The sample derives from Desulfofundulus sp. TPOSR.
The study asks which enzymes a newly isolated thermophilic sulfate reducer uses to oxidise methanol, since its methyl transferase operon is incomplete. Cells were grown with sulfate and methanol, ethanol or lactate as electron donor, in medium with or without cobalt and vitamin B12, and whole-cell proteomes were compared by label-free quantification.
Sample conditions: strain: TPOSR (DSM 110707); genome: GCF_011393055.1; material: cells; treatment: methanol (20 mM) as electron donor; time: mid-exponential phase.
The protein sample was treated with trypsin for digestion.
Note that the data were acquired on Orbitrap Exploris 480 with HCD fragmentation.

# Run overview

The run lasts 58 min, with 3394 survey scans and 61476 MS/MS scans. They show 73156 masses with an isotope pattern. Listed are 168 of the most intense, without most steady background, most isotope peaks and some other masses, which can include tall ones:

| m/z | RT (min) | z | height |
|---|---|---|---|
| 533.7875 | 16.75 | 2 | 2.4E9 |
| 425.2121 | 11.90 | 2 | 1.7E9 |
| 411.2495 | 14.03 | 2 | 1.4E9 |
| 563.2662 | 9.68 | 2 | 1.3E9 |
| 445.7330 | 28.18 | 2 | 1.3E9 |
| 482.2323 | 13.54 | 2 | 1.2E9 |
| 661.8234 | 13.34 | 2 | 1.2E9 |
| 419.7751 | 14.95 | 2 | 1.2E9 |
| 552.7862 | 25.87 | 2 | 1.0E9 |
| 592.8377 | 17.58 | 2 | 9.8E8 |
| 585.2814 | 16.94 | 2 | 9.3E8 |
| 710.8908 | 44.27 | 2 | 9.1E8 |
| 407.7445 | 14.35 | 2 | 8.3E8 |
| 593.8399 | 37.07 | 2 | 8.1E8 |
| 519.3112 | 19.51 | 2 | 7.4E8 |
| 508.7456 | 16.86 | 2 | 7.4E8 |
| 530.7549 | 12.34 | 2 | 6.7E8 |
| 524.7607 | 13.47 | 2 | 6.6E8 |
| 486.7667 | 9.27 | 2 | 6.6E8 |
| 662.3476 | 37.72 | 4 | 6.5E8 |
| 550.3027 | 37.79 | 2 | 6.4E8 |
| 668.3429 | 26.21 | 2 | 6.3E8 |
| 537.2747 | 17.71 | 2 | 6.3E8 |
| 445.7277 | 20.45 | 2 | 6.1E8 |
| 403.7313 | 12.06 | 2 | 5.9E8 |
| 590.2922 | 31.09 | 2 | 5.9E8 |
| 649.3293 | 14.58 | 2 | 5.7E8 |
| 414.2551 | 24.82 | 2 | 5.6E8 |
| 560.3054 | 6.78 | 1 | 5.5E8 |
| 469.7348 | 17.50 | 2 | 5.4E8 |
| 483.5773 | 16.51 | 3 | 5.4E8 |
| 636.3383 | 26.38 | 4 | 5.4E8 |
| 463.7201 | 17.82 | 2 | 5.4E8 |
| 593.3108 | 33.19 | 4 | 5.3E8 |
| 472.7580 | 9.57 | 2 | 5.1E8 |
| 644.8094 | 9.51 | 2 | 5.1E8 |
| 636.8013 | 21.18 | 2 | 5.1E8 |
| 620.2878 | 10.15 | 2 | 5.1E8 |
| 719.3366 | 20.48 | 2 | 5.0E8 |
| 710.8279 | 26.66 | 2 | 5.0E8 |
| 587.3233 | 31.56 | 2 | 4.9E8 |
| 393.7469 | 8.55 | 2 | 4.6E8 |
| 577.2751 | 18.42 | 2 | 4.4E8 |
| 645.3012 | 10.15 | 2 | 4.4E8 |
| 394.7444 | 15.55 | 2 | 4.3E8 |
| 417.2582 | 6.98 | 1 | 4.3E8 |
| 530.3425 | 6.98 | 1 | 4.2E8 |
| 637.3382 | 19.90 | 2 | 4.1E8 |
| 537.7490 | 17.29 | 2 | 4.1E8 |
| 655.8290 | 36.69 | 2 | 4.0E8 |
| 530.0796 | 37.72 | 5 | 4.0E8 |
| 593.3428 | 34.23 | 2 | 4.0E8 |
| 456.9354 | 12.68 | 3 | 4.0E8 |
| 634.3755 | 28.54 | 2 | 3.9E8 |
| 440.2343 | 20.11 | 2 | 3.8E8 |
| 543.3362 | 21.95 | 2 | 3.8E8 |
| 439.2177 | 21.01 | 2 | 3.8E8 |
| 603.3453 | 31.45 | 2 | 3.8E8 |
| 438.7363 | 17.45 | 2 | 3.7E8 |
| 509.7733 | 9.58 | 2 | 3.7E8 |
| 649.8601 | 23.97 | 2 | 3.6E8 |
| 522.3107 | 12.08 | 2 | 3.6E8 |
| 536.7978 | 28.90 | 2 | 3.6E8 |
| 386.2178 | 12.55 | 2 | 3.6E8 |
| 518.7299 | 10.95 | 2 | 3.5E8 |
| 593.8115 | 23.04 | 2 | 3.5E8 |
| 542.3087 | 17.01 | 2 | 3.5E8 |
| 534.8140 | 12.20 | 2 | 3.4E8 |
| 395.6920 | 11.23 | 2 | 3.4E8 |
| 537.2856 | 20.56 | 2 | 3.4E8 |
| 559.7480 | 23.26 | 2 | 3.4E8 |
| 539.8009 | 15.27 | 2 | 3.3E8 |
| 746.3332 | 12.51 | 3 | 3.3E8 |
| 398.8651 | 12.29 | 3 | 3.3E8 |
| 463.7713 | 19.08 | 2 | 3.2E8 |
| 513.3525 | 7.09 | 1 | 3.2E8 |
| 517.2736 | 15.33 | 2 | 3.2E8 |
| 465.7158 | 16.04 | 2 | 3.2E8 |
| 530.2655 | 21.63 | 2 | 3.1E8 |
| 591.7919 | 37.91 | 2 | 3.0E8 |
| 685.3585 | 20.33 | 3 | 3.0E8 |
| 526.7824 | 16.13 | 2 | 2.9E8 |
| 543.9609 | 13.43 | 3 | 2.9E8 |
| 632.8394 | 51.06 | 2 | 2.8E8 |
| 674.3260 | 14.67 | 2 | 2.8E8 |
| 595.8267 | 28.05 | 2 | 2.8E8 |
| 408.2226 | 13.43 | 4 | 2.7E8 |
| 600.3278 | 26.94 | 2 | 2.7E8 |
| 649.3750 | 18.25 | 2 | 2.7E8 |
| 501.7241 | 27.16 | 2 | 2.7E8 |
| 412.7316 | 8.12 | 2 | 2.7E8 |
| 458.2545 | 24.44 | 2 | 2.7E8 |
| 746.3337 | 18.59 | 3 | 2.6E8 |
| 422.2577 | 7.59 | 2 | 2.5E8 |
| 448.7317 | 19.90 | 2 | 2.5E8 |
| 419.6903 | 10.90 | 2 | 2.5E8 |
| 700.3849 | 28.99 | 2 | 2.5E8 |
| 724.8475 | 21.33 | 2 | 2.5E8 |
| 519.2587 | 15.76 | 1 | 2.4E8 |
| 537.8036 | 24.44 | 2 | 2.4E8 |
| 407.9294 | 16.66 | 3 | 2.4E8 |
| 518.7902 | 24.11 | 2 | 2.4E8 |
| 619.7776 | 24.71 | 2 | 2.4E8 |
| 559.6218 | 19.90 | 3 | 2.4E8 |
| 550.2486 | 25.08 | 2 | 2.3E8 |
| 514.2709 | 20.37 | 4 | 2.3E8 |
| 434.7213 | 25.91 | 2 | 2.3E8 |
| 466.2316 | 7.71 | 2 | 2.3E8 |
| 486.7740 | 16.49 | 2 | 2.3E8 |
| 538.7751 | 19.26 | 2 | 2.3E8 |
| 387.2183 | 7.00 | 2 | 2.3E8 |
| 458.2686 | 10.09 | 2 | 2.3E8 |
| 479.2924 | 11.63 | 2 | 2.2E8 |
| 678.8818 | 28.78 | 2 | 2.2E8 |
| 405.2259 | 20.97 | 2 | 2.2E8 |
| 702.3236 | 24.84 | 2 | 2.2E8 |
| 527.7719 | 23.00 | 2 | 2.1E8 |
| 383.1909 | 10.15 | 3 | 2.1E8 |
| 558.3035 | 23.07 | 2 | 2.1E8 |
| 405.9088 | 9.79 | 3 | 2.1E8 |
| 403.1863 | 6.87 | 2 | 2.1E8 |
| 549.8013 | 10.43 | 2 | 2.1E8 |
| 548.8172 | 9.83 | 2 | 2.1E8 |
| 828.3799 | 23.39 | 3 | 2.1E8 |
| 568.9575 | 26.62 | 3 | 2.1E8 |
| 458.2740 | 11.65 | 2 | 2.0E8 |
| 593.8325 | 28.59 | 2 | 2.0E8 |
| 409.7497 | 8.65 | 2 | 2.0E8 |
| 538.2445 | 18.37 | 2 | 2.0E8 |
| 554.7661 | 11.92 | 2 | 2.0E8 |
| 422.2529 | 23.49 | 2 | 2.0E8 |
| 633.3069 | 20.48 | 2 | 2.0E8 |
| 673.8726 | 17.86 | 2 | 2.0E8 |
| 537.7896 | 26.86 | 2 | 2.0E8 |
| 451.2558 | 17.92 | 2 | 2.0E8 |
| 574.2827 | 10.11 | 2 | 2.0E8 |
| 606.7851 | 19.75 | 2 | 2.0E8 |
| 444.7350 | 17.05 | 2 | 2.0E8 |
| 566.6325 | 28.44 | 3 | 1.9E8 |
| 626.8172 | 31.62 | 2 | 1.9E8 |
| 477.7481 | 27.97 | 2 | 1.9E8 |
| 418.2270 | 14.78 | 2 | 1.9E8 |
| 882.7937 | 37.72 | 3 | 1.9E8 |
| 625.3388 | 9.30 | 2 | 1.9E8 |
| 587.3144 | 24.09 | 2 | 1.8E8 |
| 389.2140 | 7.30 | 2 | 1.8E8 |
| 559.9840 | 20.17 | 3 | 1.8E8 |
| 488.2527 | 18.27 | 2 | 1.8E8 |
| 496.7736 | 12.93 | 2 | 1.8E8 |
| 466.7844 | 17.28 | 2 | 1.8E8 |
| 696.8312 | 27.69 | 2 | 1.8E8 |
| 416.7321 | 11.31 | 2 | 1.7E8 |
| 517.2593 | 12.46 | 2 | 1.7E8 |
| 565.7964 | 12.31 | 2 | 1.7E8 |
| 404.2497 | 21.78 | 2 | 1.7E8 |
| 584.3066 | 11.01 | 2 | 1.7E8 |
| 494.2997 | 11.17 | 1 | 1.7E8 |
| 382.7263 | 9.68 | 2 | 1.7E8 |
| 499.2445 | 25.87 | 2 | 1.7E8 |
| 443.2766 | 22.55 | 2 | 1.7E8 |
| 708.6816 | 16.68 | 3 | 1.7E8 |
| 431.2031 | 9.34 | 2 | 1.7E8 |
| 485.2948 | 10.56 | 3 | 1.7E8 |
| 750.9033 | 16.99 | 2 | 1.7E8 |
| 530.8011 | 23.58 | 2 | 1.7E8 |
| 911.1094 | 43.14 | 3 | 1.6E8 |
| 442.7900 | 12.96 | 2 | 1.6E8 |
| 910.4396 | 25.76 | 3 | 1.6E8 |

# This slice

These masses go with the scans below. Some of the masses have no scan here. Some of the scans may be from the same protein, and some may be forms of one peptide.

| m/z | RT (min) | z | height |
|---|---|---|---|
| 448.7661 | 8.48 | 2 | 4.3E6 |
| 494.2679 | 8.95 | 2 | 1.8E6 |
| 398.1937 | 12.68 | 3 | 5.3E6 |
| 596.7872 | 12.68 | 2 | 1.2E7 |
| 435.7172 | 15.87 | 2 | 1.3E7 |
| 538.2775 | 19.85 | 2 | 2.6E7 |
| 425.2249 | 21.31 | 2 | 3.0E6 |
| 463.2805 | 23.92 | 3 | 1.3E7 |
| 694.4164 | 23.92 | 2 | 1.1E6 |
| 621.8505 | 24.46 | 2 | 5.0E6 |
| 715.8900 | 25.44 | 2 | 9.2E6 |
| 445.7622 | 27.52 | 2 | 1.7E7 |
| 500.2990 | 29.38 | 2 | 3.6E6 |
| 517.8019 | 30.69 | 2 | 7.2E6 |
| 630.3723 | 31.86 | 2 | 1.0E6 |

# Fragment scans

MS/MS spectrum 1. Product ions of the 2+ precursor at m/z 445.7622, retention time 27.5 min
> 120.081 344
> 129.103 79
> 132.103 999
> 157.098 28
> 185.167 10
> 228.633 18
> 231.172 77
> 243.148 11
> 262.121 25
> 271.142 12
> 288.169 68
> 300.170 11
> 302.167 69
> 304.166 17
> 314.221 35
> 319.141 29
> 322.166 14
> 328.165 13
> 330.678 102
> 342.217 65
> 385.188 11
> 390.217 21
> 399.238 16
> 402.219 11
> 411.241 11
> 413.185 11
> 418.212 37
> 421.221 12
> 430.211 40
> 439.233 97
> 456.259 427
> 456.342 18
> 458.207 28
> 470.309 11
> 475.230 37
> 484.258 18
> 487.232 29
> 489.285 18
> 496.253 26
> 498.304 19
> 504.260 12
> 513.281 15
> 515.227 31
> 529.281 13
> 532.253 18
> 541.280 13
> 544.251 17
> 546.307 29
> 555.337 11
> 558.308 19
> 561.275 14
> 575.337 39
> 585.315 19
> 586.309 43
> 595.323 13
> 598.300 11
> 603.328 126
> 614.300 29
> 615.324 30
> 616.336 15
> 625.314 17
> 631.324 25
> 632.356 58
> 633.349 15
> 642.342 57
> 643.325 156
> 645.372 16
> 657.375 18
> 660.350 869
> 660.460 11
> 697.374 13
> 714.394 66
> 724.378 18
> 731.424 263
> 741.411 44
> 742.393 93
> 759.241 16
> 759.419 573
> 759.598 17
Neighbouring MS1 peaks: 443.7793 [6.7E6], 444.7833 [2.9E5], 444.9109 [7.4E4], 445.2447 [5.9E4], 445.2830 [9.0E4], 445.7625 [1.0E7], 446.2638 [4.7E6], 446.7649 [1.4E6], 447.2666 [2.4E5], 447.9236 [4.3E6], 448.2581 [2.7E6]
Sequence: KGGVNFGVI (prob. 0.99)
Source protein: Fe-S oxidoreductase (SAMN02745219_03061, A0A1M6L5A7, Desulfofundulus thermosubterraneus)
Identified fragments: Imm-F = 120.081, int GV-CO = 129.103, y1 = 132.103, int GV = 157.098, b5++ = 228.633, y2 = 231.172, b3 = 243.148, int NF = 262.121, int GVN = 271.142, b6++ = 302.167, int FGV = 304.166, a4 = 314.221, int NFG = 319.141, b7-NH3++ = 322.166, int GGVN = 328.165, b7++ = 330.678, b4 = 342.217, int GVNF = 418.212, b5-NH3 = 439.233, b5 = 456.259, a6 = 575.337, b6-H2O = 585.315, b6 = 603.328, a7 = 632.356, b7-H2O = 642.342, b7-NH3 = 643.325, b7 = 660.350, a8 = 731.424, b8-H2O = 741.411, b8-NH3 = 742.393, b8 = 759.419

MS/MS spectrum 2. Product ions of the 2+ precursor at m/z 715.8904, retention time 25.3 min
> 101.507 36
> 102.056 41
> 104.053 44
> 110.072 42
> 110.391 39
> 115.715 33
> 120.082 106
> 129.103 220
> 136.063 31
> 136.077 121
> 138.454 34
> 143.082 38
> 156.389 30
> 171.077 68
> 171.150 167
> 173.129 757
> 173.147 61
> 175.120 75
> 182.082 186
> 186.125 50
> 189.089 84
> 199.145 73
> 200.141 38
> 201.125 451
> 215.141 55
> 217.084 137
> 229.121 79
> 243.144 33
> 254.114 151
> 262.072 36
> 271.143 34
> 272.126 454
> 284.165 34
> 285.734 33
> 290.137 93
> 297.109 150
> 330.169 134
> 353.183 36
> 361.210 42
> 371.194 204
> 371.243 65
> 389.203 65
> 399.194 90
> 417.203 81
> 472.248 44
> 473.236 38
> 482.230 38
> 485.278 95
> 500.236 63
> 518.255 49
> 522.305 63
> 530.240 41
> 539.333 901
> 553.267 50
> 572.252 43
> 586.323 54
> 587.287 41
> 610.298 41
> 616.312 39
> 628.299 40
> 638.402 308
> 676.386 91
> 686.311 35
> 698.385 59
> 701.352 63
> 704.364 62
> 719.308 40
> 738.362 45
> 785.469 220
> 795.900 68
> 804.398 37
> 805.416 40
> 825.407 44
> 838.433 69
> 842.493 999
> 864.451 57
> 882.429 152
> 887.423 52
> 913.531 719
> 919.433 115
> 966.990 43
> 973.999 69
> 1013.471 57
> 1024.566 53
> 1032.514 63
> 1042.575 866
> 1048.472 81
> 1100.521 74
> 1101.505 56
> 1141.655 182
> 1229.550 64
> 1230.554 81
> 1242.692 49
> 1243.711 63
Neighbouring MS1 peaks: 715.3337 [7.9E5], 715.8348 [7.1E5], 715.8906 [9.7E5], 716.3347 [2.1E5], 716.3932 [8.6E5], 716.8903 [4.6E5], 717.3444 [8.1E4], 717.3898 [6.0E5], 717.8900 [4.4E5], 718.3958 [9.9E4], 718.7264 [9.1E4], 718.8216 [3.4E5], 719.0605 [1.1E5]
Sequence: STTVEAGFVPAPVR (prob. 0.99)
Source protein: Fe-S oxidoreductase (SAMN02745219_03061, A0A1M6L5A7, Desulfofundulus thermosubterraneus)
Identified fragments: Imm-E = 102.056, Imm-F = 120.082, b2-H2O = 171.077, int TV-CO = 173.129, y1 = 175.120, b2 = 189.089, int TV = 201.125, int VE = 229.121, b3-H2O = 272.126, b3 = 290.137, int TVE = 330.169, a4 = 361.210, b4-H2O = 371.194, y3 = 371.243, b4 = 389.203, b5-H2O = 500.236, y5-NH3 = 522.305, y5 = 539.333, b7-H2O = 628.299, y6 = 638.402, y7 = 785.469, y8 = 842.493, y9 = 913.531, y10-H2O = 1024.566, y10 = 1042.575, y12 = 1242.692

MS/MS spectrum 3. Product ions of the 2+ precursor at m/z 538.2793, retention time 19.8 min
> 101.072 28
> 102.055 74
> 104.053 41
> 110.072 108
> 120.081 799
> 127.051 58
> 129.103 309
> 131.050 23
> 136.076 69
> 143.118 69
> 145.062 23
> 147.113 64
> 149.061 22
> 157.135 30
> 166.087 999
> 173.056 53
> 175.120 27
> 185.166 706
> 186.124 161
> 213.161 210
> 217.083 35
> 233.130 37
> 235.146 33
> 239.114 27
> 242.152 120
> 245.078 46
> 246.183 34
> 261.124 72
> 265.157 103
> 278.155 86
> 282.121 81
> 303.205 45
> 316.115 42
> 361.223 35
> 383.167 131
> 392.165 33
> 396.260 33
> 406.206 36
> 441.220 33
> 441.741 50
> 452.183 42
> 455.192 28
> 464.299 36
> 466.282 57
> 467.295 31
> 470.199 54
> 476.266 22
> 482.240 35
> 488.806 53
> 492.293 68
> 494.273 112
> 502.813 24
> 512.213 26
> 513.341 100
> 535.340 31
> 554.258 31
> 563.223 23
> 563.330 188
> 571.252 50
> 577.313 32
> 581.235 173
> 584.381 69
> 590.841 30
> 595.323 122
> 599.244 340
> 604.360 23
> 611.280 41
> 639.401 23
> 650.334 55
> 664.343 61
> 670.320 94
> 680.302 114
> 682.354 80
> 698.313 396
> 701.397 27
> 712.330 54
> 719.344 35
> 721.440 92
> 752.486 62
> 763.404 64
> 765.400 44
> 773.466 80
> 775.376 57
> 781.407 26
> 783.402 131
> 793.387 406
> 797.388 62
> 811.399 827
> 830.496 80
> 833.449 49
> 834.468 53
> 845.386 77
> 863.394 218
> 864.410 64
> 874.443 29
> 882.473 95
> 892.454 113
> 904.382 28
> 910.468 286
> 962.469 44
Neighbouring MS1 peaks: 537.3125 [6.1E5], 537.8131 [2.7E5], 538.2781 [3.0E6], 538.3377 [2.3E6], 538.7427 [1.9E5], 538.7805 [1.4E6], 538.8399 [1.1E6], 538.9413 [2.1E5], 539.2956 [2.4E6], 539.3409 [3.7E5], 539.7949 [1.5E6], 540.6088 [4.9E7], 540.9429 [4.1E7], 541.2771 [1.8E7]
Sequence: LVSGHTSEVF (prob. 0.99)
Source protein: Fe-S oxidoreductase (SAMN02745219_03061, A0A1M6L5A7, Desulfofundulus thermosubterraneus)
Identified fragments: Imm-E = 102.055, Imm-H = 110.072, Imm-F = 120.081, int SG-H2O = 127.051, int SG = 145.062, y1 = 166.087, a2 = 185.166, b2 = 213.161, int SE = 217.083, int HT = 239.114, y2 = 265.157, int SGH = 282.121, int SGHT = 383.167, b8++ = 406.206, int HTSE = 455.192, a5 = 466.282, b5-H2O = 476.266, b5 = 494.273, b6-H2O = 577.313, b6 = 595.323, b7-H2O = 664.343, b7 = 682.354, y6 = 719.344, a8 = 783.402, b8-H2O = 793.387, b8 = 811.399, y8-H2O = 845.386, y8 = 863.394, a9 = 882.473, b9-H2O = 892.454, b9 = 910.468, y9 = 962.469

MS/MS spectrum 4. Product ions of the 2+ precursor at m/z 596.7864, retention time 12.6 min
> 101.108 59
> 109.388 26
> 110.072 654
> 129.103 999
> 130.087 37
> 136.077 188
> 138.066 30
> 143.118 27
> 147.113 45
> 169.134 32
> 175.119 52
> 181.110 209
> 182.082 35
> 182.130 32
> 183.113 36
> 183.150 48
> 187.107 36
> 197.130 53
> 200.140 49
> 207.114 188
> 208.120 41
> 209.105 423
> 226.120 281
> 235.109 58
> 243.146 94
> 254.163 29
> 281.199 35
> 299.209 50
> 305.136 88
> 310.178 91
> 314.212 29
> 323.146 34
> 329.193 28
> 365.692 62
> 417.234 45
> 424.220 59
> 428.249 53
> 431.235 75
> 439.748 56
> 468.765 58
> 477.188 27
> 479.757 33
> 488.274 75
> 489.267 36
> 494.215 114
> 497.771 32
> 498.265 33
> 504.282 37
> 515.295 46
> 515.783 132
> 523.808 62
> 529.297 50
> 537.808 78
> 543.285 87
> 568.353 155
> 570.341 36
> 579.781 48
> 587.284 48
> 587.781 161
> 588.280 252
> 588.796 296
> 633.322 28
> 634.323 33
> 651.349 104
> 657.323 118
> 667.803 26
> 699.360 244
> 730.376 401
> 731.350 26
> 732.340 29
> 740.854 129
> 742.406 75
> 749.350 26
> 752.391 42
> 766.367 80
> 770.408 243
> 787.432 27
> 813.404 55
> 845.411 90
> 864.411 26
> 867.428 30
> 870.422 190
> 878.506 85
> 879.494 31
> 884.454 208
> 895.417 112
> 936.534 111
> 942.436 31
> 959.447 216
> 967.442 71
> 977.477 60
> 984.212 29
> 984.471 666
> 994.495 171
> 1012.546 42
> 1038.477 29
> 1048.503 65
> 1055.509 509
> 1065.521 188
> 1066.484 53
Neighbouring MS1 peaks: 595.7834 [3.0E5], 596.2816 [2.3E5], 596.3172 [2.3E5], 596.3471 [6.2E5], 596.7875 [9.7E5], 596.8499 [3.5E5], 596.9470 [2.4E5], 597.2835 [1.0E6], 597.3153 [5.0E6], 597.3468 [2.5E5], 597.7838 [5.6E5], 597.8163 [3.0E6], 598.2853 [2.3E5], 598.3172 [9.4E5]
Sequence: HANGNPWSGPR (prob. 0.99)
Source protein: Fe-S oxidoreductase (SAMN02745219_03061, A0A1M6L5A7, Desulfofundulus thermosubterraneus)
Identified fragments: Imm-H = 110.072, y1 = 175.119, a2 = 181.110, b2 = 209.105, y2-H2O = 254.163, b3-H2O = 305.136, b3 = 323.146, y3 = 329.193, b5-NH3 = 477.188, b5 = 494.215, precursor-H2O++ = 587.781, precursor-NH3++ = 588.280, y6 = 699.360, y7 = 813.404, y8 = 870.422, y9-NH3 = 967.442, y9 = 984.471, y10-NH3 = 1038.477, y10 = 1055.509

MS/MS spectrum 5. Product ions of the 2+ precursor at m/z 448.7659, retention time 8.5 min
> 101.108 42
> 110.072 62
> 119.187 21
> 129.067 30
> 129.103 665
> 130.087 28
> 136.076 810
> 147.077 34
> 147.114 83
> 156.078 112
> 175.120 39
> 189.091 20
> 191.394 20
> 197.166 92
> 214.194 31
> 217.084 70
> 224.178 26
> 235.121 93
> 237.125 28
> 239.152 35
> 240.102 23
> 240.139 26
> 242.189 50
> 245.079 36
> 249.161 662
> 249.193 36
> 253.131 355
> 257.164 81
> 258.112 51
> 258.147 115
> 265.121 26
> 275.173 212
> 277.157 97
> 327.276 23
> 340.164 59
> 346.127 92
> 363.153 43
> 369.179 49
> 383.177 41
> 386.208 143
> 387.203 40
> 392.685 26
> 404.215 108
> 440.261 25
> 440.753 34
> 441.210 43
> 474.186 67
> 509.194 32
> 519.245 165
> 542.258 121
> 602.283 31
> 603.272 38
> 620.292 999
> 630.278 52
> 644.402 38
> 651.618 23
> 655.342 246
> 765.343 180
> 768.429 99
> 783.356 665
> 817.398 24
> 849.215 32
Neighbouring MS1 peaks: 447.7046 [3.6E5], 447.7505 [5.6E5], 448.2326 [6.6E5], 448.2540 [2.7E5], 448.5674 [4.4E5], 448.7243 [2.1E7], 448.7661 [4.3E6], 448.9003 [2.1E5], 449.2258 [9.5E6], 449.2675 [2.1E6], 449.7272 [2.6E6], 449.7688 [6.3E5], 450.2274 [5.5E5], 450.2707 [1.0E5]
Sequence: KIITTSPH (prob. 0.99)
Source protein: Fe-S oxidoreductase (SAMN02745219_03061, A0A1M6L5A7, Desulfofundulus thermosubterraneus)
Identified fragments: a1 = 101.108, Imm-H = 110.072, y1 = 156.078, a2 = 214.194, b2-H2O = 224.178, y2-H2O = 235.121, b2 = 242.189, y2 = 253.131, a3 = 327.276, y3 = 340.164, y4 = 441.210, y5 = 542.258, b6 = 644.402, y6 = 655.342, y7 = 768.429

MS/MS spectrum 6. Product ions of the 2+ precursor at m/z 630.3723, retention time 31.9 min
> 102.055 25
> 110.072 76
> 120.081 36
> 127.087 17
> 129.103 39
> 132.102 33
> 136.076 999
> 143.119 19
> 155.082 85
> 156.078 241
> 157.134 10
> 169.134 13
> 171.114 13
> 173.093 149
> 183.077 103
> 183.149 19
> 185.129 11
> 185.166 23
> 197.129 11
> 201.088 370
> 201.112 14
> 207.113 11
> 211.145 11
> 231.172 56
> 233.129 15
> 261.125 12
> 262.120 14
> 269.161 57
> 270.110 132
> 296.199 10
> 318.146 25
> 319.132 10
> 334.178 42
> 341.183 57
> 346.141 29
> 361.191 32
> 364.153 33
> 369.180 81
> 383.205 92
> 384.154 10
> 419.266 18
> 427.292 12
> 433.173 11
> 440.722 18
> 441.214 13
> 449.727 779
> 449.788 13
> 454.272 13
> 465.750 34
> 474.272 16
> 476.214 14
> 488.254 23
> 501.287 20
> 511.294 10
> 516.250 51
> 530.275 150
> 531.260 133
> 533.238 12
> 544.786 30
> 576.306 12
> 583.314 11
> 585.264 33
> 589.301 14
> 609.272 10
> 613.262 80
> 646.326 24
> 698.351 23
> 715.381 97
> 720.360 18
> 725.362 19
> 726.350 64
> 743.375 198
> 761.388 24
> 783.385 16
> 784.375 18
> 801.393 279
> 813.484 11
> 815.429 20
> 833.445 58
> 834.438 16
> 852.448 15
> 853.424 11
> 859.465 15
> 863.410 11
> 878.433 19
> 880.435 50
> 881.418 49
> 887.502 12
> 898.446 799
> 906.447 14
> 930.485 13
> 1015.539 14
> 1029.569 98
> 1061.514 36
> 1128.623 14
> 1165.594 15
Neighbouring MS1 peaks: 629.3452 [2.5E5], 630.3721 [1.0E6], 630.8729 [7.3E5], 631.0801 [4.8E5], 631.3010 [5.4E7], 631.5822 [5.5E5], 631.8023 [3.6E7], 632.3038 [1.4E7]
Sequence: LGYLEKEPVVL (prob. 0.75); else another sequence or form (prob. 0.25)
Source protein: Pyruvate kinase (SAMN02745219_02798, A0A1M6K6L6, Desulfofundulus thermosubterraneus), if the peptide is right
Identified fragments: Imm-E = 102.055, y1 = 132.102, Imm-Y = 136.076, a2 = 143.119, b2 = 171.114, y2 = 231.172, int PVV = 296.199, b3 = 334.178, y4 = 427.292, int KEPV = 454.272, b8++ = 465.750, b5 = 576.306, y7 = 813.484, b7-H2O = 815.429, b7 = 833.445, b8 = 930.485, b9 = 1029.569, b10 = 1128.623

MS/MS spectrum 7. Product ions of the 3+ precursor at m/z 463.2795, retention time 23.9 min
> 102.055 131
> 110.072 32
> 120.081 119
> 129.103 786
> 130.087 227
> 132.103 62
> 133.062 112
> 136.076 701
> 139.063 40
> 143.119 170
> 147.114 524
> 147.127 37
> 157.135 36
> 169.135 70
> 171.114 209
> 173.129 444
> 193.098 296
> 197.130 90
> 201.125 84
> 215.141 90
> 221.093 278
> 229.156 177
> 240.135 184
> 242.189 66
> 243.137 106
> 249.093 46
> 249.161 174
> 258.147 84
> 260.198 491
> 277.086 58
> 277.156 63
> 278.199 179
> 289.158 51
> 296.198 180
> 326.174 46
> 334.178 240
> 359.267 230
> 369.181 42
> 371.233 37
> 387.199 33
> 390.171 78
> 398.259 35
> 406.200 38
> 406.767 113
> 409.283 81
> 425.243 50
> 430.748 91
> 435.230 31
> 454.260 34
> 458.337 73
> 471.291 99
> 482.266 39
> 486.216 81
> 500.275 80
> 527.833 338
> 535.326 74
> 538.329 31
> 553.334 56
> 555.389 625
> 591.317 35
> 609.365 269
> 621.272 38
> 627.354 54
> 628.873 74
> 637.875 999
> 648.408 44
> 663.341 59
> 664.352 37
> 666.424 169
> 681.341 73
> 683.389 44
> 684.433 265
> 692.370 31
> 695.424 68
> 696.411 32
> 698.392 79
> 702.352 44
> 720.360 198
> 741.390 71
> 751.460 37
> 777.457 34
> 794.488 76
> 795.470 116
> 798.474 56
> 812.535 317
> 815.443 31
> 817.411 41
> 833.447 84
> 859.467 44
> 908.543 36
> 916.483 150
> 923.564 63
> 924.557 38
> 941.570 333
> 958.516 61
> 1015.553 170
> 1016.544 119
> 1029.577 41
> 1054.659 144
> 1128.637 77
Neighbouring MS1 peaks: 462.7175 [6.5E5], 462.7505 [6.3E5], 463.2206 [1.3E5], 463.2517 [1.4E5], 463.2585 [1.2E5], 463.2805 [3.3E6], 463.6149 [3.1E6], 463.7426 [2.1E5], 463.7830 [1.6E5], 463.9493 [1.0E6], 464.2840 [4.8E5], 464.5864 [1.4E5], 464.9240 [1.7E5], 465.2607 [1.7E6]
Sequence: LGYLEKEPVVLK (prob. 0.99)
Source protein: Pyruvate kinase (SAMN02745219_02798, A0A1M6K6L6, Desulfofundulus thermosubterraneus)
Identified fragments: Imm-E = 102.055, y1-H2O = 129.103, y1-NH3 = 130.087, Imm-Y = 136.076, a2 = 143.119, y1 = 147.114, int PV-CO = 169.135, b2 = 171.114, int GY-CO = 193.098, int PV = 197.130, int LE-CO = 215.141, int GY = 221.093, int EK-H2O = 240.135, y2-H2O = 242.189, int LE = 243.137, int YL-CO = 249.161, int EK = 258.147, y2 = 260.198, int YL = 277.156, y5++ = 278.199, int PVV = 296.198, int EPV = 326.174, b3 = 334.178, y3 = 359.267, int LEK = 371.233, y7-NH3++ = 398.259, int YLE = 406.200, y7++ = 406.767, int PVVL = 409.283, int EPVV = 425.243, y4 = 458.337, y8++ = 471.291, int LEKE = 500.275, y9++ = 527.833, y5 = 555.389, y10++ = 609.365, y11-H2O++ = 628.873, y11++ = 637.875, y6-H2O = 666.424, y6 = 684.433, y7 = 812.535, b7-H2O = 815.443, b7 = 833.447, y8-H2O = 923.564, y8 = 941.570, b9 = 1029.577, y9 = 1054.659, b10 = 1128.637

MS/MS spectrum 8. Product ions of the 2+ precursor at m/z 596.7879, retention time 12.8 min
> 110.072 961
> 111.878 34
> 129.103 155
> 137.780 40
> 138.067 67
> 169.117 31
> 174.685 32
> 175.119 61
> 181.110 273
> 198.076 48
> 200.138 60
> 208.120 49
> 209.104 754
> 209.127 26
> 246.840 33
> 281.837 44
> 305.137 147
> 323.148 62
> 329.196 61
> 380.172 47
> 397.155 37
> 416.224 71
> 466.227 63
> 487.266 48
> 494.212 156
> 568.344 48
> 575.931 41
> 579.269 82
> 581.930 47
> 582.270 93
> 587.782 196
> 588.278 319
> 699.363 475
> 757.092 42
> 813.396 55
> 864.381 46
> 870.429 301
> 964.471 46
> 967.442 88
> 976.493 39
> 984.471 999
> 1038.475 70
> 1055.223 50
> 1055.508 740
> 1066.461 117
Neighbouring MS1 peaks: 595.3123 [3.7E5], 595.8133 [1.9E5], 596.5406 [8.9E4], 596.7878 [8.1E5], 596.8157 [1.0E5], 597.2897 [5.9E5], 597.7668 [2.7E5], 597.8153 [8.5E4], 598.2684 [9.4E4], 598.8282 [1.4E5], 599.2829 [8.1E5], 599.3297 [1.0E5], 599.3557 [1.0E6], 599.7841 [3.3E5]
Same precursor as scan 4 and at about the same time. Shared peaks include that scan's b5, y1, y3, y6, y7, y8, y9 and y10.
Sequence: HANGNPWSGPR (prob. 0.99)
Source protein: Fe-S oxidoreductase (SAMN02745219_03061, A0A1M6L5A7, Desulfofundulus thermosubterraneus)
Identified fragments: Imm-H = 110.072, y1 = 175.119, a2 = 181.110, b2 = 209.104, b3-H2O = 305.137, b3 = 323.148, y3 = 329.196, b4 = 380.172, y4 = 416.224, b5 = 494.212, precursor-H2O++ = 587.782, precursor-NH3++ = 588.278, y6 = 699.363, y7 = 813.396, b8 = 864.381, y8 = 870.429, y9-NH3 = 967.442, y9 = 984.471, y10-NH3 = 1038.475, y10 = 1055.508

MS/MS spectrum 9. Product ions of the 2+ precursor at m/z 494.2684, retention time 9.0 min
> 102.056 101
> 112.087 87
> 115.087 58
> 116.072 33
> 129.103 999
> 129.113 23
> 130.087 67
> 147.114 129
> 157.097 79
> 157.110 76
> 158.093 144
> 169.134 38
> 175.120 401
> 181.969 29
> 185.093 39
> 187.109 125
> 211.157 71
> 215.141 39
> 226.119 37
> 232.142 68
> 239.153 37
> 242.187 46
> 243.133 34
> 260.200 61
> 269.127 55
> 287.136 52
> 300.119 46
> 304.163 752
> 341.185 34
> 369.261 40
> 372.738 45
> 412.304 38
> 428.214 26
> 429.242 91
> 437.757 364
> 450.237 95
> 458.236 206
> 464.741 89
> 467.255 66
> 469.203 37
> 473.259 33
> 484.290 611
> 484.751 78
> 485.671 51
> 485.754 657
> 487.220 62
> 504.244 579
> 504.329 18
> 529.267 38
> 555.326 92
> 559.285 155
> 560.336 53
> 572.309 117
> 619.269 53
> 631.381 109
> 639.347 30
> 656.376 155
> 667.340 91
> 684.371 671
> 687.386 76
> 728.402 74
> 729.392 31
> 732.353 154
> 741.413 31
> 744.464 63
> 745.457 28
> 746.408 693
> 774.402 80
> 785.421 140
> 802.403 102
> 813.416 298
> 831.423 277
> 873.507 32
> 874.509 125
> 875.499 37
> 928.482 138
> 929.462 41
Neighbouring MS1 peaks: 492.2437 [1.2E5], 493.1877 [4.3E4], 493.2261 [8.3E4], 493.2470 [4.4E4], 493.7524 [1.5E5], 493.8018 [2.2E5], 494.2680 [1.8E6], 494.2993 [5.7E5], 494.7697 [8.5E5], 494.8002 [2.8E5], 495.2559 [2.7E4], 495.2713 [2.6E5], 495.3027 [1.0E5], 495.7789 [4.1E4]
Sequence: RVLDAEER (prob. 0.99)
Source protein: Fe-S oxidoreductase (SAMN02745219_03061, A0A1M6L5A7, Desulfofundulus thermosubterraneus)
Identified fragments: Imm-E = 102.056, Imm-R-NH3 = 112.087, a1 = 129.113, y1-H2O = 157.110, y1-NH3 = 158.093, y1 = 175.120, b2-NH3 = 239.153, y2-NH3 = 287.136, y2 = 304.163, b3 = 369.261, b4 = 484.290, precursor-NH3++ = 485.754, y4-NH3 = 487.220, y4 = 504.244, b5 = 555.326, y5 = 619.269, a6 = 656.376, b6-NH3 = 667.340, b6 = 684.371, y6 = 732.353, a7 = 785.421, b7 = 813.416, y7 = 831.423

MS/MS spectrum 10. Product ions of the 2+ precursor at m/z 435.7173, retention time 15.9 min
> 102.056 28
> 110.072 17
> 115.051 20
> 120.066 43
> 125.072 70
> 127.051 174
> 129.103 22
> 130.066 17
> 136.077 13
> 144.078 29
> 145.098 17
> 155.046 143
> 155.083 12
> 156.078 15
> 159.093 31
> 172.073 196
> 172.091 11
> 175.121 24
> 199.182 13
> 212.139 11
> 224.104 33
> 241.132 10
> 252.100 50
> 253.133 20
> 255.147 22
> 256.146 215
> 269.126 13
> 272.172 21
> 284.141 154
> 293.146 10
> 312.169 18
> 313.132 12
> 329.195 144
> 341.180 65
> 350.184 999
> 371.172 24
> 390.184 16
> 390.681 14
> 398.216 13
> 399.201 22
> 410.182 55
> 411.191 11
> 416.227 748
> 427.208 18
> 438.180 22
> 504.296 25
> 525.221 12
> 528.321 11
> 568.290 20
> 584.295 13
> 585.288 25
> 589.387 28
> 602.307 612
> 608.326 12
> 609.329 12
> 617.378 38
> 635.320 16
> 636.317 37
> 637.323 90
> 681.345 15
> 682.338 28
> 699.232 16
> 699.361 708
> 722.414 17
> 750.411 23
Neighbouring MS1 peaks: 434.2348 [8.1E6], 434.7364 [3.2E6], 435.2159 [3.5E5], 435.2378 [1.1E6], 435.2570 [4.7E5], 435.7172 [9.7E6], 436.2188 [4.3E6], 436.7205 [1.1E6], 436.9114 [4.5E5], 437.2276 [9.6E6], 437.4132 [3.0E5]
Against scan 4, this peptide measures about 322.14 Da lighter. The peaks in common include that scan's y1, y3 and y6. Moved by the same mass: that scan's b5 to 172.073 (b2 here).
Sequence: GNPWSGPR (prob. 0.99)
Source protein: Fe-S oxidoreductase (SAMN02745219_03061, A0A1M6L5A7, Desulfofundulus thermosubterraneus)
Identified fragments: a2 = 144.078, b2-NH3 = 155.046, int GP = 155.083, Imm-W = 159.093, b2 = 172.073, y1 = 175.121, a3 = 241.132, b3-NH3 = 252.100, y2-NH3 = 255.147, int PW-CO = 256.146, b3 = 269.126, y2 = 272.172, int PW = 284.141, y5-NH3++ = 293.146, y3-NH3 = 312.169, y3 = 329.195, y6-H2O++ = 341.180, y6++ = 350.184, int PWS = 371.172, y4-H2O = 398.216, y4-NH3 = 399.201, y4 = 416.227, b4-NH3 = 438.180, y5-H2O = 584.295, y5 = 602.307, y6-H2O = 681.345, y6-NH3 = 682.338, y6 = 699.361

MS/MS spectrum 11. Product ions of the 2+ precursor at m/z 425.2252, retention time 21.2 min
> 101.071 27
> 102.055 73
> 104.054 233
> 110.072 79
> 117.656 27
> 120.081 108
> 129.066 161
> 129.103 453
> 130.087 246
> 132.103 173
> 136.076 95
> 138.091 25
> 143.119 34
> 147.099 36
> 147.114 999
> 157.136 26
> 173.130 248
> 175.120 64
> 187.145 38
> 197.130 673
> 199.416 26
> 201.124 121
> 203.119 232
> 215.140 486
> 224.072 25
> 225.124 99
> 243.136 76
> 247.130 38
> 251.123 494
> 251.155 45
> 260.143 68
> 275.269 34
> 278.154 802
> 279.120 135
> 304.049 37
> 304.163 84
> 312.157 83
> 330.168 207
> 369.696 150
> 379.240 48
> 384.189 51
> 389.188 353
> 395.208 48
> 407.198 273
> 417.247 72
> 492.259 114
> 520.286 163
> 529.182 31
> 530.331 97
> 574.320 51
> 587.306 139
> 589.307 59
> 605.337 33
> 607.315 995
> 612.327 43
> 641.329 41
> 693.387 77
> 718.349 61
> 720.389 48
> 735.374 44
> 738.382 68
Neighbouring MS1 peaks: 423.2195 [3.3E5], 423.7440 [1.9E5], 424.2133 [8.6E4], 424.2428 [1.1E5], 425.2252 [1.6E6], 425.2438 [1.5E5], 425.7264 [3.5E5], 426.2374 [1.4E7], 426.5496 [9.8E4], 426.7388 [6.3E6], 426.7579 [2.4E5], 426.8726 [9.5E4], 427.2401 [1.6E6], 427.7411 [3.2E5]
Sequence: EISLEMK (prob. 0.95)
Source protein: Fe-S oxidoreductase (SAMN02745219_03061, A0A1M6L5A7, Desulfofundulus thermosubterraneus)
Identified fragments: a1 = 102.055, Imm-M = 104.054, y1-H2O = 129.103, y1-NH3 = 130.087, y1 = 147.114, int IS-CO = 173.130, int IS = 201.124, a2 = 215.140, b2-H2O = 225.124, b2 = 243.136, y2-H2O = 260.143, y2 = 278.154, y5++ = 304.163, b3-H2O = 312.157, b3 = 330.168, y3-H2O = 389.188, y3 = 407.198, y4 = 520.286, y5-H2O = 589.307, y5 = 607.315

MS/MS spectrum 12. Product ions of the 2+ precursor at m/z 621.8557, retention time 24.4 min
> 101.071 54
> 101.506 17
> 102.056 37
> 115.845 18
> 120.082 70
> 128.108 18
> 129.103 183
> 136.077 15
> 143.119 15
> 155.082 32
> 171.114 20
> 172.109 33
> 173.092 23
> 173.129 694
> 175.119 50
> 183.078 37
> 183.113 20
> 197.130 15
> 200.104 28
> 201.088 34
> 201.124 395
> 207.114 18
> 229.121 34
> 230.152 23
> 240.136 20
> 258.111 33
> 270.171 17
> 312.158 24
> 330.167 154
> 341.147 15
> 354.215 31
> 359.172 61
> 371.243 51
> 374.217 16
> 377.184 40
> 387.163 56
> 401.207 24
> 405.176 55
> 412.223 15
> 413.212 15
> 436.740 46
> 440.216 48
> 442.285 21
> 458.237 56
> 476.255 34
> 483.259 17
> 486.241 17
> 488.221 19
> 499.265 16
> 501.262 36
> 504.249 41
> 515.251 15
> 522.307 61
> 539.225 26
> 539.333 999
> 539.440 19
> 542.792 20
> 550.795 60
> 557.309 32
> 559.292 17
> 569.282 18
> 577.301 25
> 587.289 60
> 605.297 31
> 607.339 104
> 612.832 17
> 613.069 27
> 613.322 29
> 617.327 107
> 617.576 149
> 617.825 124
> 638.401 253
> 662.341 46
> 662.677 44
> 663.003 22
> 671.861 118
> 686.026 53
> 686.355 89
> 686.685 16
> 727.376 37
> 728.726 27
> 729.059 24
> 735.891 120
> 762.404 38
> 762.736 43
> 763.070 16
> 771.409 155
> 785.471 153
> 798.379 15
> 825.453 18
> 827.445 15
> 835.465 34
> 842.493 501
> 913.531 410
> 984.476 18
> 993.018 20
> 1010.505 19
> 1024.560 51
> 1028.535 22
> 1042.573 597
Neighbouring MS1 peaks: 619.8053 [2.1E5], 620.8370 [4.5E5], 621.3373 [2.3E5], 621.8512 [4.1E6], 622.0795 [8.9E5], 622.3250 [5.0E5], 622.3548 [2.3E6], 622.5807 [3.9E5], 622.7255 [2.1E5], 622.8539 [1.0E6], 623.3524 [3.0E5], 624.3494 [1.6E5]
Against scan 2, the neutral mass is about 188.07 Da lighter. The peaks in common include that scan's y1, y3, y5, y6, y7, y8, y9 and y10.
Sequence: TVEAGFVPAPVR (prob. 0.90)
Source protein: Fe-S oxidoreductase (SAMN02745219_03061, A0A1M6L5A7, Desulfofundulus thermosubterraneus)
Identified fragments: Imm-E = 102.056, Imm-F = 120.082, int EA-CO = 173.092, a2 = 173.129, y1 = 175.119, int EA-H2O = 183.078, b2-H2O = 183.113, int VP = 197.130, int EA = 201.088, b2 = 201.124, int VE = 229.121, int EAG = 258.111, b3-H2O = 312.158, b3 = 330.167, y3-NH3 = 354.215, y3 = 371.243, b4 = 401.207, int EAGF = 405.176, b5-H2O = 440.216, y5-NH3 = 522.307, y5 = 539.333, a6 = 577.301, b6-H2O = 587.289, b6 = 605.297, y6 = 638.401, b7-H2O = 686.355, y7 = 785.471, y8 = 842.493, y9 = 913.531, y10-H2O = 1024.560, y10 = 1042.573

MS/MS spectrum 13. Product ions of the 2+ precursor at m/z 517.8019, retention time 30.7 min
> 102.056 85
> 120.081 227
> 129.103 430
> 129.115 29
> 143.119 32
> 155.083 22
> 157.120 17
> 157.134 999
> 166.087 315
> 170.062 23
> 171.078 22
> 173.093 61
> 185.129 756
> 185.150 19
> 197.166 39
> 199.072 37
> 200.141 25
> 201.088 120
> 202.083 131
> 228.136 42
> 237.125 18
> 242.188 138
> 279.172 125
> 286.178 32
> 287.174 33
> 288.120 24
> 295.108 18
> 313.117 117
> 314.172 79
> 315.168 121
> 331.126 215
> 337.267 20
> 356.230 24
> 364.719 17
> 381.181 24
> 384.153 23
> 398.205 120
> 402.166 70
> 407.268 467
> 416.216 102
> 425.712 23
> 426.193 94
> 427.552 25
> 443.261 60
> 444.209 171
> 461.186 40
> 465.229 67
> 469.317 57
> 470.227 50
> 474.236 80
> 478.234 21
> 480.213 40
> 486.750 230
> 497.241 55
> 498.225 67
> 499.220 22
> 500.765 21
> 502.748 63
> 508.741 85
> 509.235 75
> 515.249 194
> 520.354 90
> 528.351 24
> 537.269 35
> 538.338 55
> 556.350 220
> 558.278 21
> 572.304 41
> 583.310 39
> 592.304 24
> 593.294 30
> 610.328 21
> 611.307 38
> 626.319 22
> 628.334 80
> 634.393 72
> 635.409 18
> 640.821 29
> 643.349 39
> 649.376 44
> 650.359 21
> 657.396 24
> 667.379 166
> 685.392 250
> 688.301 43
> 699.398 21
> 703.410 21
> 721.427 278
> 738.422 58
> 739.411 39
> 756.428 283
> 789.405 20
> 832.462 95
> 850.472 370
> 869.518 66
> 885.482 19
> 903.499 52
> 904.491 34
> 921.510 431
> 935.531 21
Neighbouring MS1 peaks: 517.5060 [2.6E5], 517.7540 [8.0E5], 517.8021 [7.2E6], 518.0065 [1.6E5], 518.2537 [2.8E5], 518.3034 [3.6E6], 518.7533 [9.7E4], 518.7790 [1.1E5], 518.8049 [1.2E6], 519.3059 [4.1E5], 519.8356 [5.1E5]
Sequence: LAESNIKLF (prob. 0.99)
Source protein: Fe-S oxidoreductase (SAMN02745219_03061, A0A1M6L5A7, Desulfofundulus thermosubterraneus)
Identified fragments: Imm-E = 102.056, Imm-F = 120.081, a2 = 157.134, y1 = 166.087, int AE-CO = 173.093, b2 = 185.129, int NI-CO = 200.141, int AE = 201.088, int SN = 202.083, int NI = 228.136, int IK = 242.188, y2 = 279.172, a3 = 286.178, int AES = 288.120, int ESN-H2O = 313.117, b3 = 314.172, int SNI = 315.168, int ESN = 331.126, int NIK = 356.230, int AESN = 402.166, y3 = 407.268, int SNIK = 443.261, int ESNI = 444.209, int NIKL = 469.317, b5-H2O = 497.241, b5-NH3 = 498.225, b5 = 515.249, y4 = 520.354, b6-H2O = 610.328, b6-NH3 = 611.307, b6 = 628.334, y5 = 634.393, y6 = 721.427, b7-H2O = 738.422, b7 = 756.428, y7-H2O = 832.462, y7 = 850.472, b8 = 869.518, y8-H2O = 903.499, y8-NH3 = 904.491, y8 = 921.510

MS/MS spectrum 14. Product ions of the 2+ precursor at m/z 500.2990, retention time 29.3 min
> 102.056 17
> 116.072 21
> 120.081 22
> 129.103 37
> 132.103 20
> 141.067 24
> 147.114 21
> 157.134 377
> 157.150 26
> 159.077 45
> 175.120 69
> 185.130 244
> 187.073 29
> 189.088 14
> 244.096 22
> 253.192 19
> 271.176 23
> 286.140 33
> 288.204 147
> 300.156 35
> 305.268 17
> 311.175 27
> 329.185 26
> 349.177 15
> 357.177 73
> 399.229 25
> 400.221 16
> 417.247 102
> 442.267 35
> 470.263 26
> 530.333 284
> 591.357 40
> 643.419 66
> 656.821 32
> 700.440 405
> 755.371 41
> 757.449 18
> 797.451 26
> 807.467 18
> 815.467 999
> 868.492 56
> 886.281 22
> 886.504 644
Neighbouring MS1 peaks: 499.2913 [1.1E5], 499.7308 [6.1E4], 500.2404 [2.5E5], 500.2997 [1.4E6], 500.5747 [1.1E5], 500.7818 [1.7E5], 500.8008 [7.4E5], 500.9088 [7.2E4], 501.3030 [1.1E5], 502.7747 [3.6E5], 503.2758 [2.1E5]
Sequence: IADGLIELR (prob. 0.99)
Source protein: Pyruvate kinase (SAMN02745219_02798, A0A1M6K6L6, Desulfofundulus thermosubterraneus)
Identified fragments: Imm-E = 102.056, a2 = 157.134, int AD-CO = 159.077, y1 = 175.120, b2 = 185.130, int AD = 187.073, int ADG = 244.096, y2-NH3 = 271.176, int DGL = 286.140, y2 = 288.204, b3 = 300.156, a4 = 329.185, b4 = 357.177, y7-H2O++ = 399.229, y3-NH3 = 400.221, y3 = 417.247, a5 = 442.267, b5 = 470.263, y4 = 530.333, y5 = 643.419, y6 = 700.440, y7-H2O = 797.451, b8-H2O = 807.467, y7 = 815.467, y8-H2O = 868.492, y8 = 886.504

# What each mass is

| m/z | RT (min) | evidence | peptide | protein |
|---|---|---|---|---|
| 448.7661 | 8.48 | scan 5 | KIITTSPH | Fe-S oxidoreductase (A0A1M6L5A7) |
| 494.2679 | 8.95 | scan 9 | RVLDAEER | Fe-S oxidoreductase (A0A1M6L5A7) |
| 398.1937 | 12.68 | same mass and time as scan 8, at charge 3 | HANGNPWSGPR | Fe-S oxidoreductase (A0A1M6L5A7) |
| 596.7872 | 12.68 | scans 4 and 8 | HANGNPWSGPR | Fe-S oxidoreductase (A0A1M6L5A7) |
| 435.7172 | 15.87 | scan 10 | GNPWSGPR | Fe-S oxidoreductase (A0A1M6L5A7) |
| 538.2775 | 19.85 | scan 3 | LVSGHTSEVF | Fe-S oxidoreductase (A0A1M6L5A7) |
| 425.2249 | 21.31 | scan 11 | EISLEMK | Fe-S oxidoreductase (A0A1M6L5A7) |
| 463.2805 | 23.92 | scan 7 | LGYLEKEPVVLK | Pyruvate kinase (A0A1M6K6L6) |
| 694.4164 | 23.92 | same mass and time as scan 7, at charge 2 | LGYLEKEPVVLK | Pyruvate kinase (A0A1M6K6L6) |
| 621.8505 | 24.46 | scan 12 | TVEAGFVPAPVR | Fe-S oxidoreductase (A0A1M6L5A7) |
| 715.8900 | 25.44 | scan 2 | STTVEAGFVPAPVR | Fe-S oxidoreductase (A0A1M6L5A7) |
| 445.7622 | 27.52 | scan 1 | KGGVNFGVI | Fe-S oxidoreductase (A0A1M6L5A7) |
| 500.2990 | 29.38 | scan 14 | IADGLIELR | Pyruvate kinase (A0A1M6K6L6) |
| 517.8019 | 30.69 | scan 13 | LAESNIKLF | Fe-S oxidoreductase (A0A1M6L5A7) |
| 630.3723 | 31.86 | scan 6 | LGYLEKEPVVL (uncertain) | Pyruvate kinase (A0A1M6K6L6), if the peptide is right |

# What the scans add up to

- Scans 1, 2, 3, 4, 5, 8, 9, 10, 11, 12 and 13: 10 peptides of Fe-S oxidoreductase (SAMN02745219_03061, A0A1M6L5A7, Desulfofundulus thermosubterraneus). These scans cover residues 6-12, 40-49, 99-112, 119-129, 177-185, 208-216, 223-230 and 338-345 of its 391 residues.
- Scans 7 and 14: 2 peptides of Pyruvate kinase (SAMN02745219_02798, A0A1M6K6L6, Desulfofundulus thermosubterraneus). These scans cover residues 74-85 and 123-131 of its 583 residues. Scan 6 may belong here too.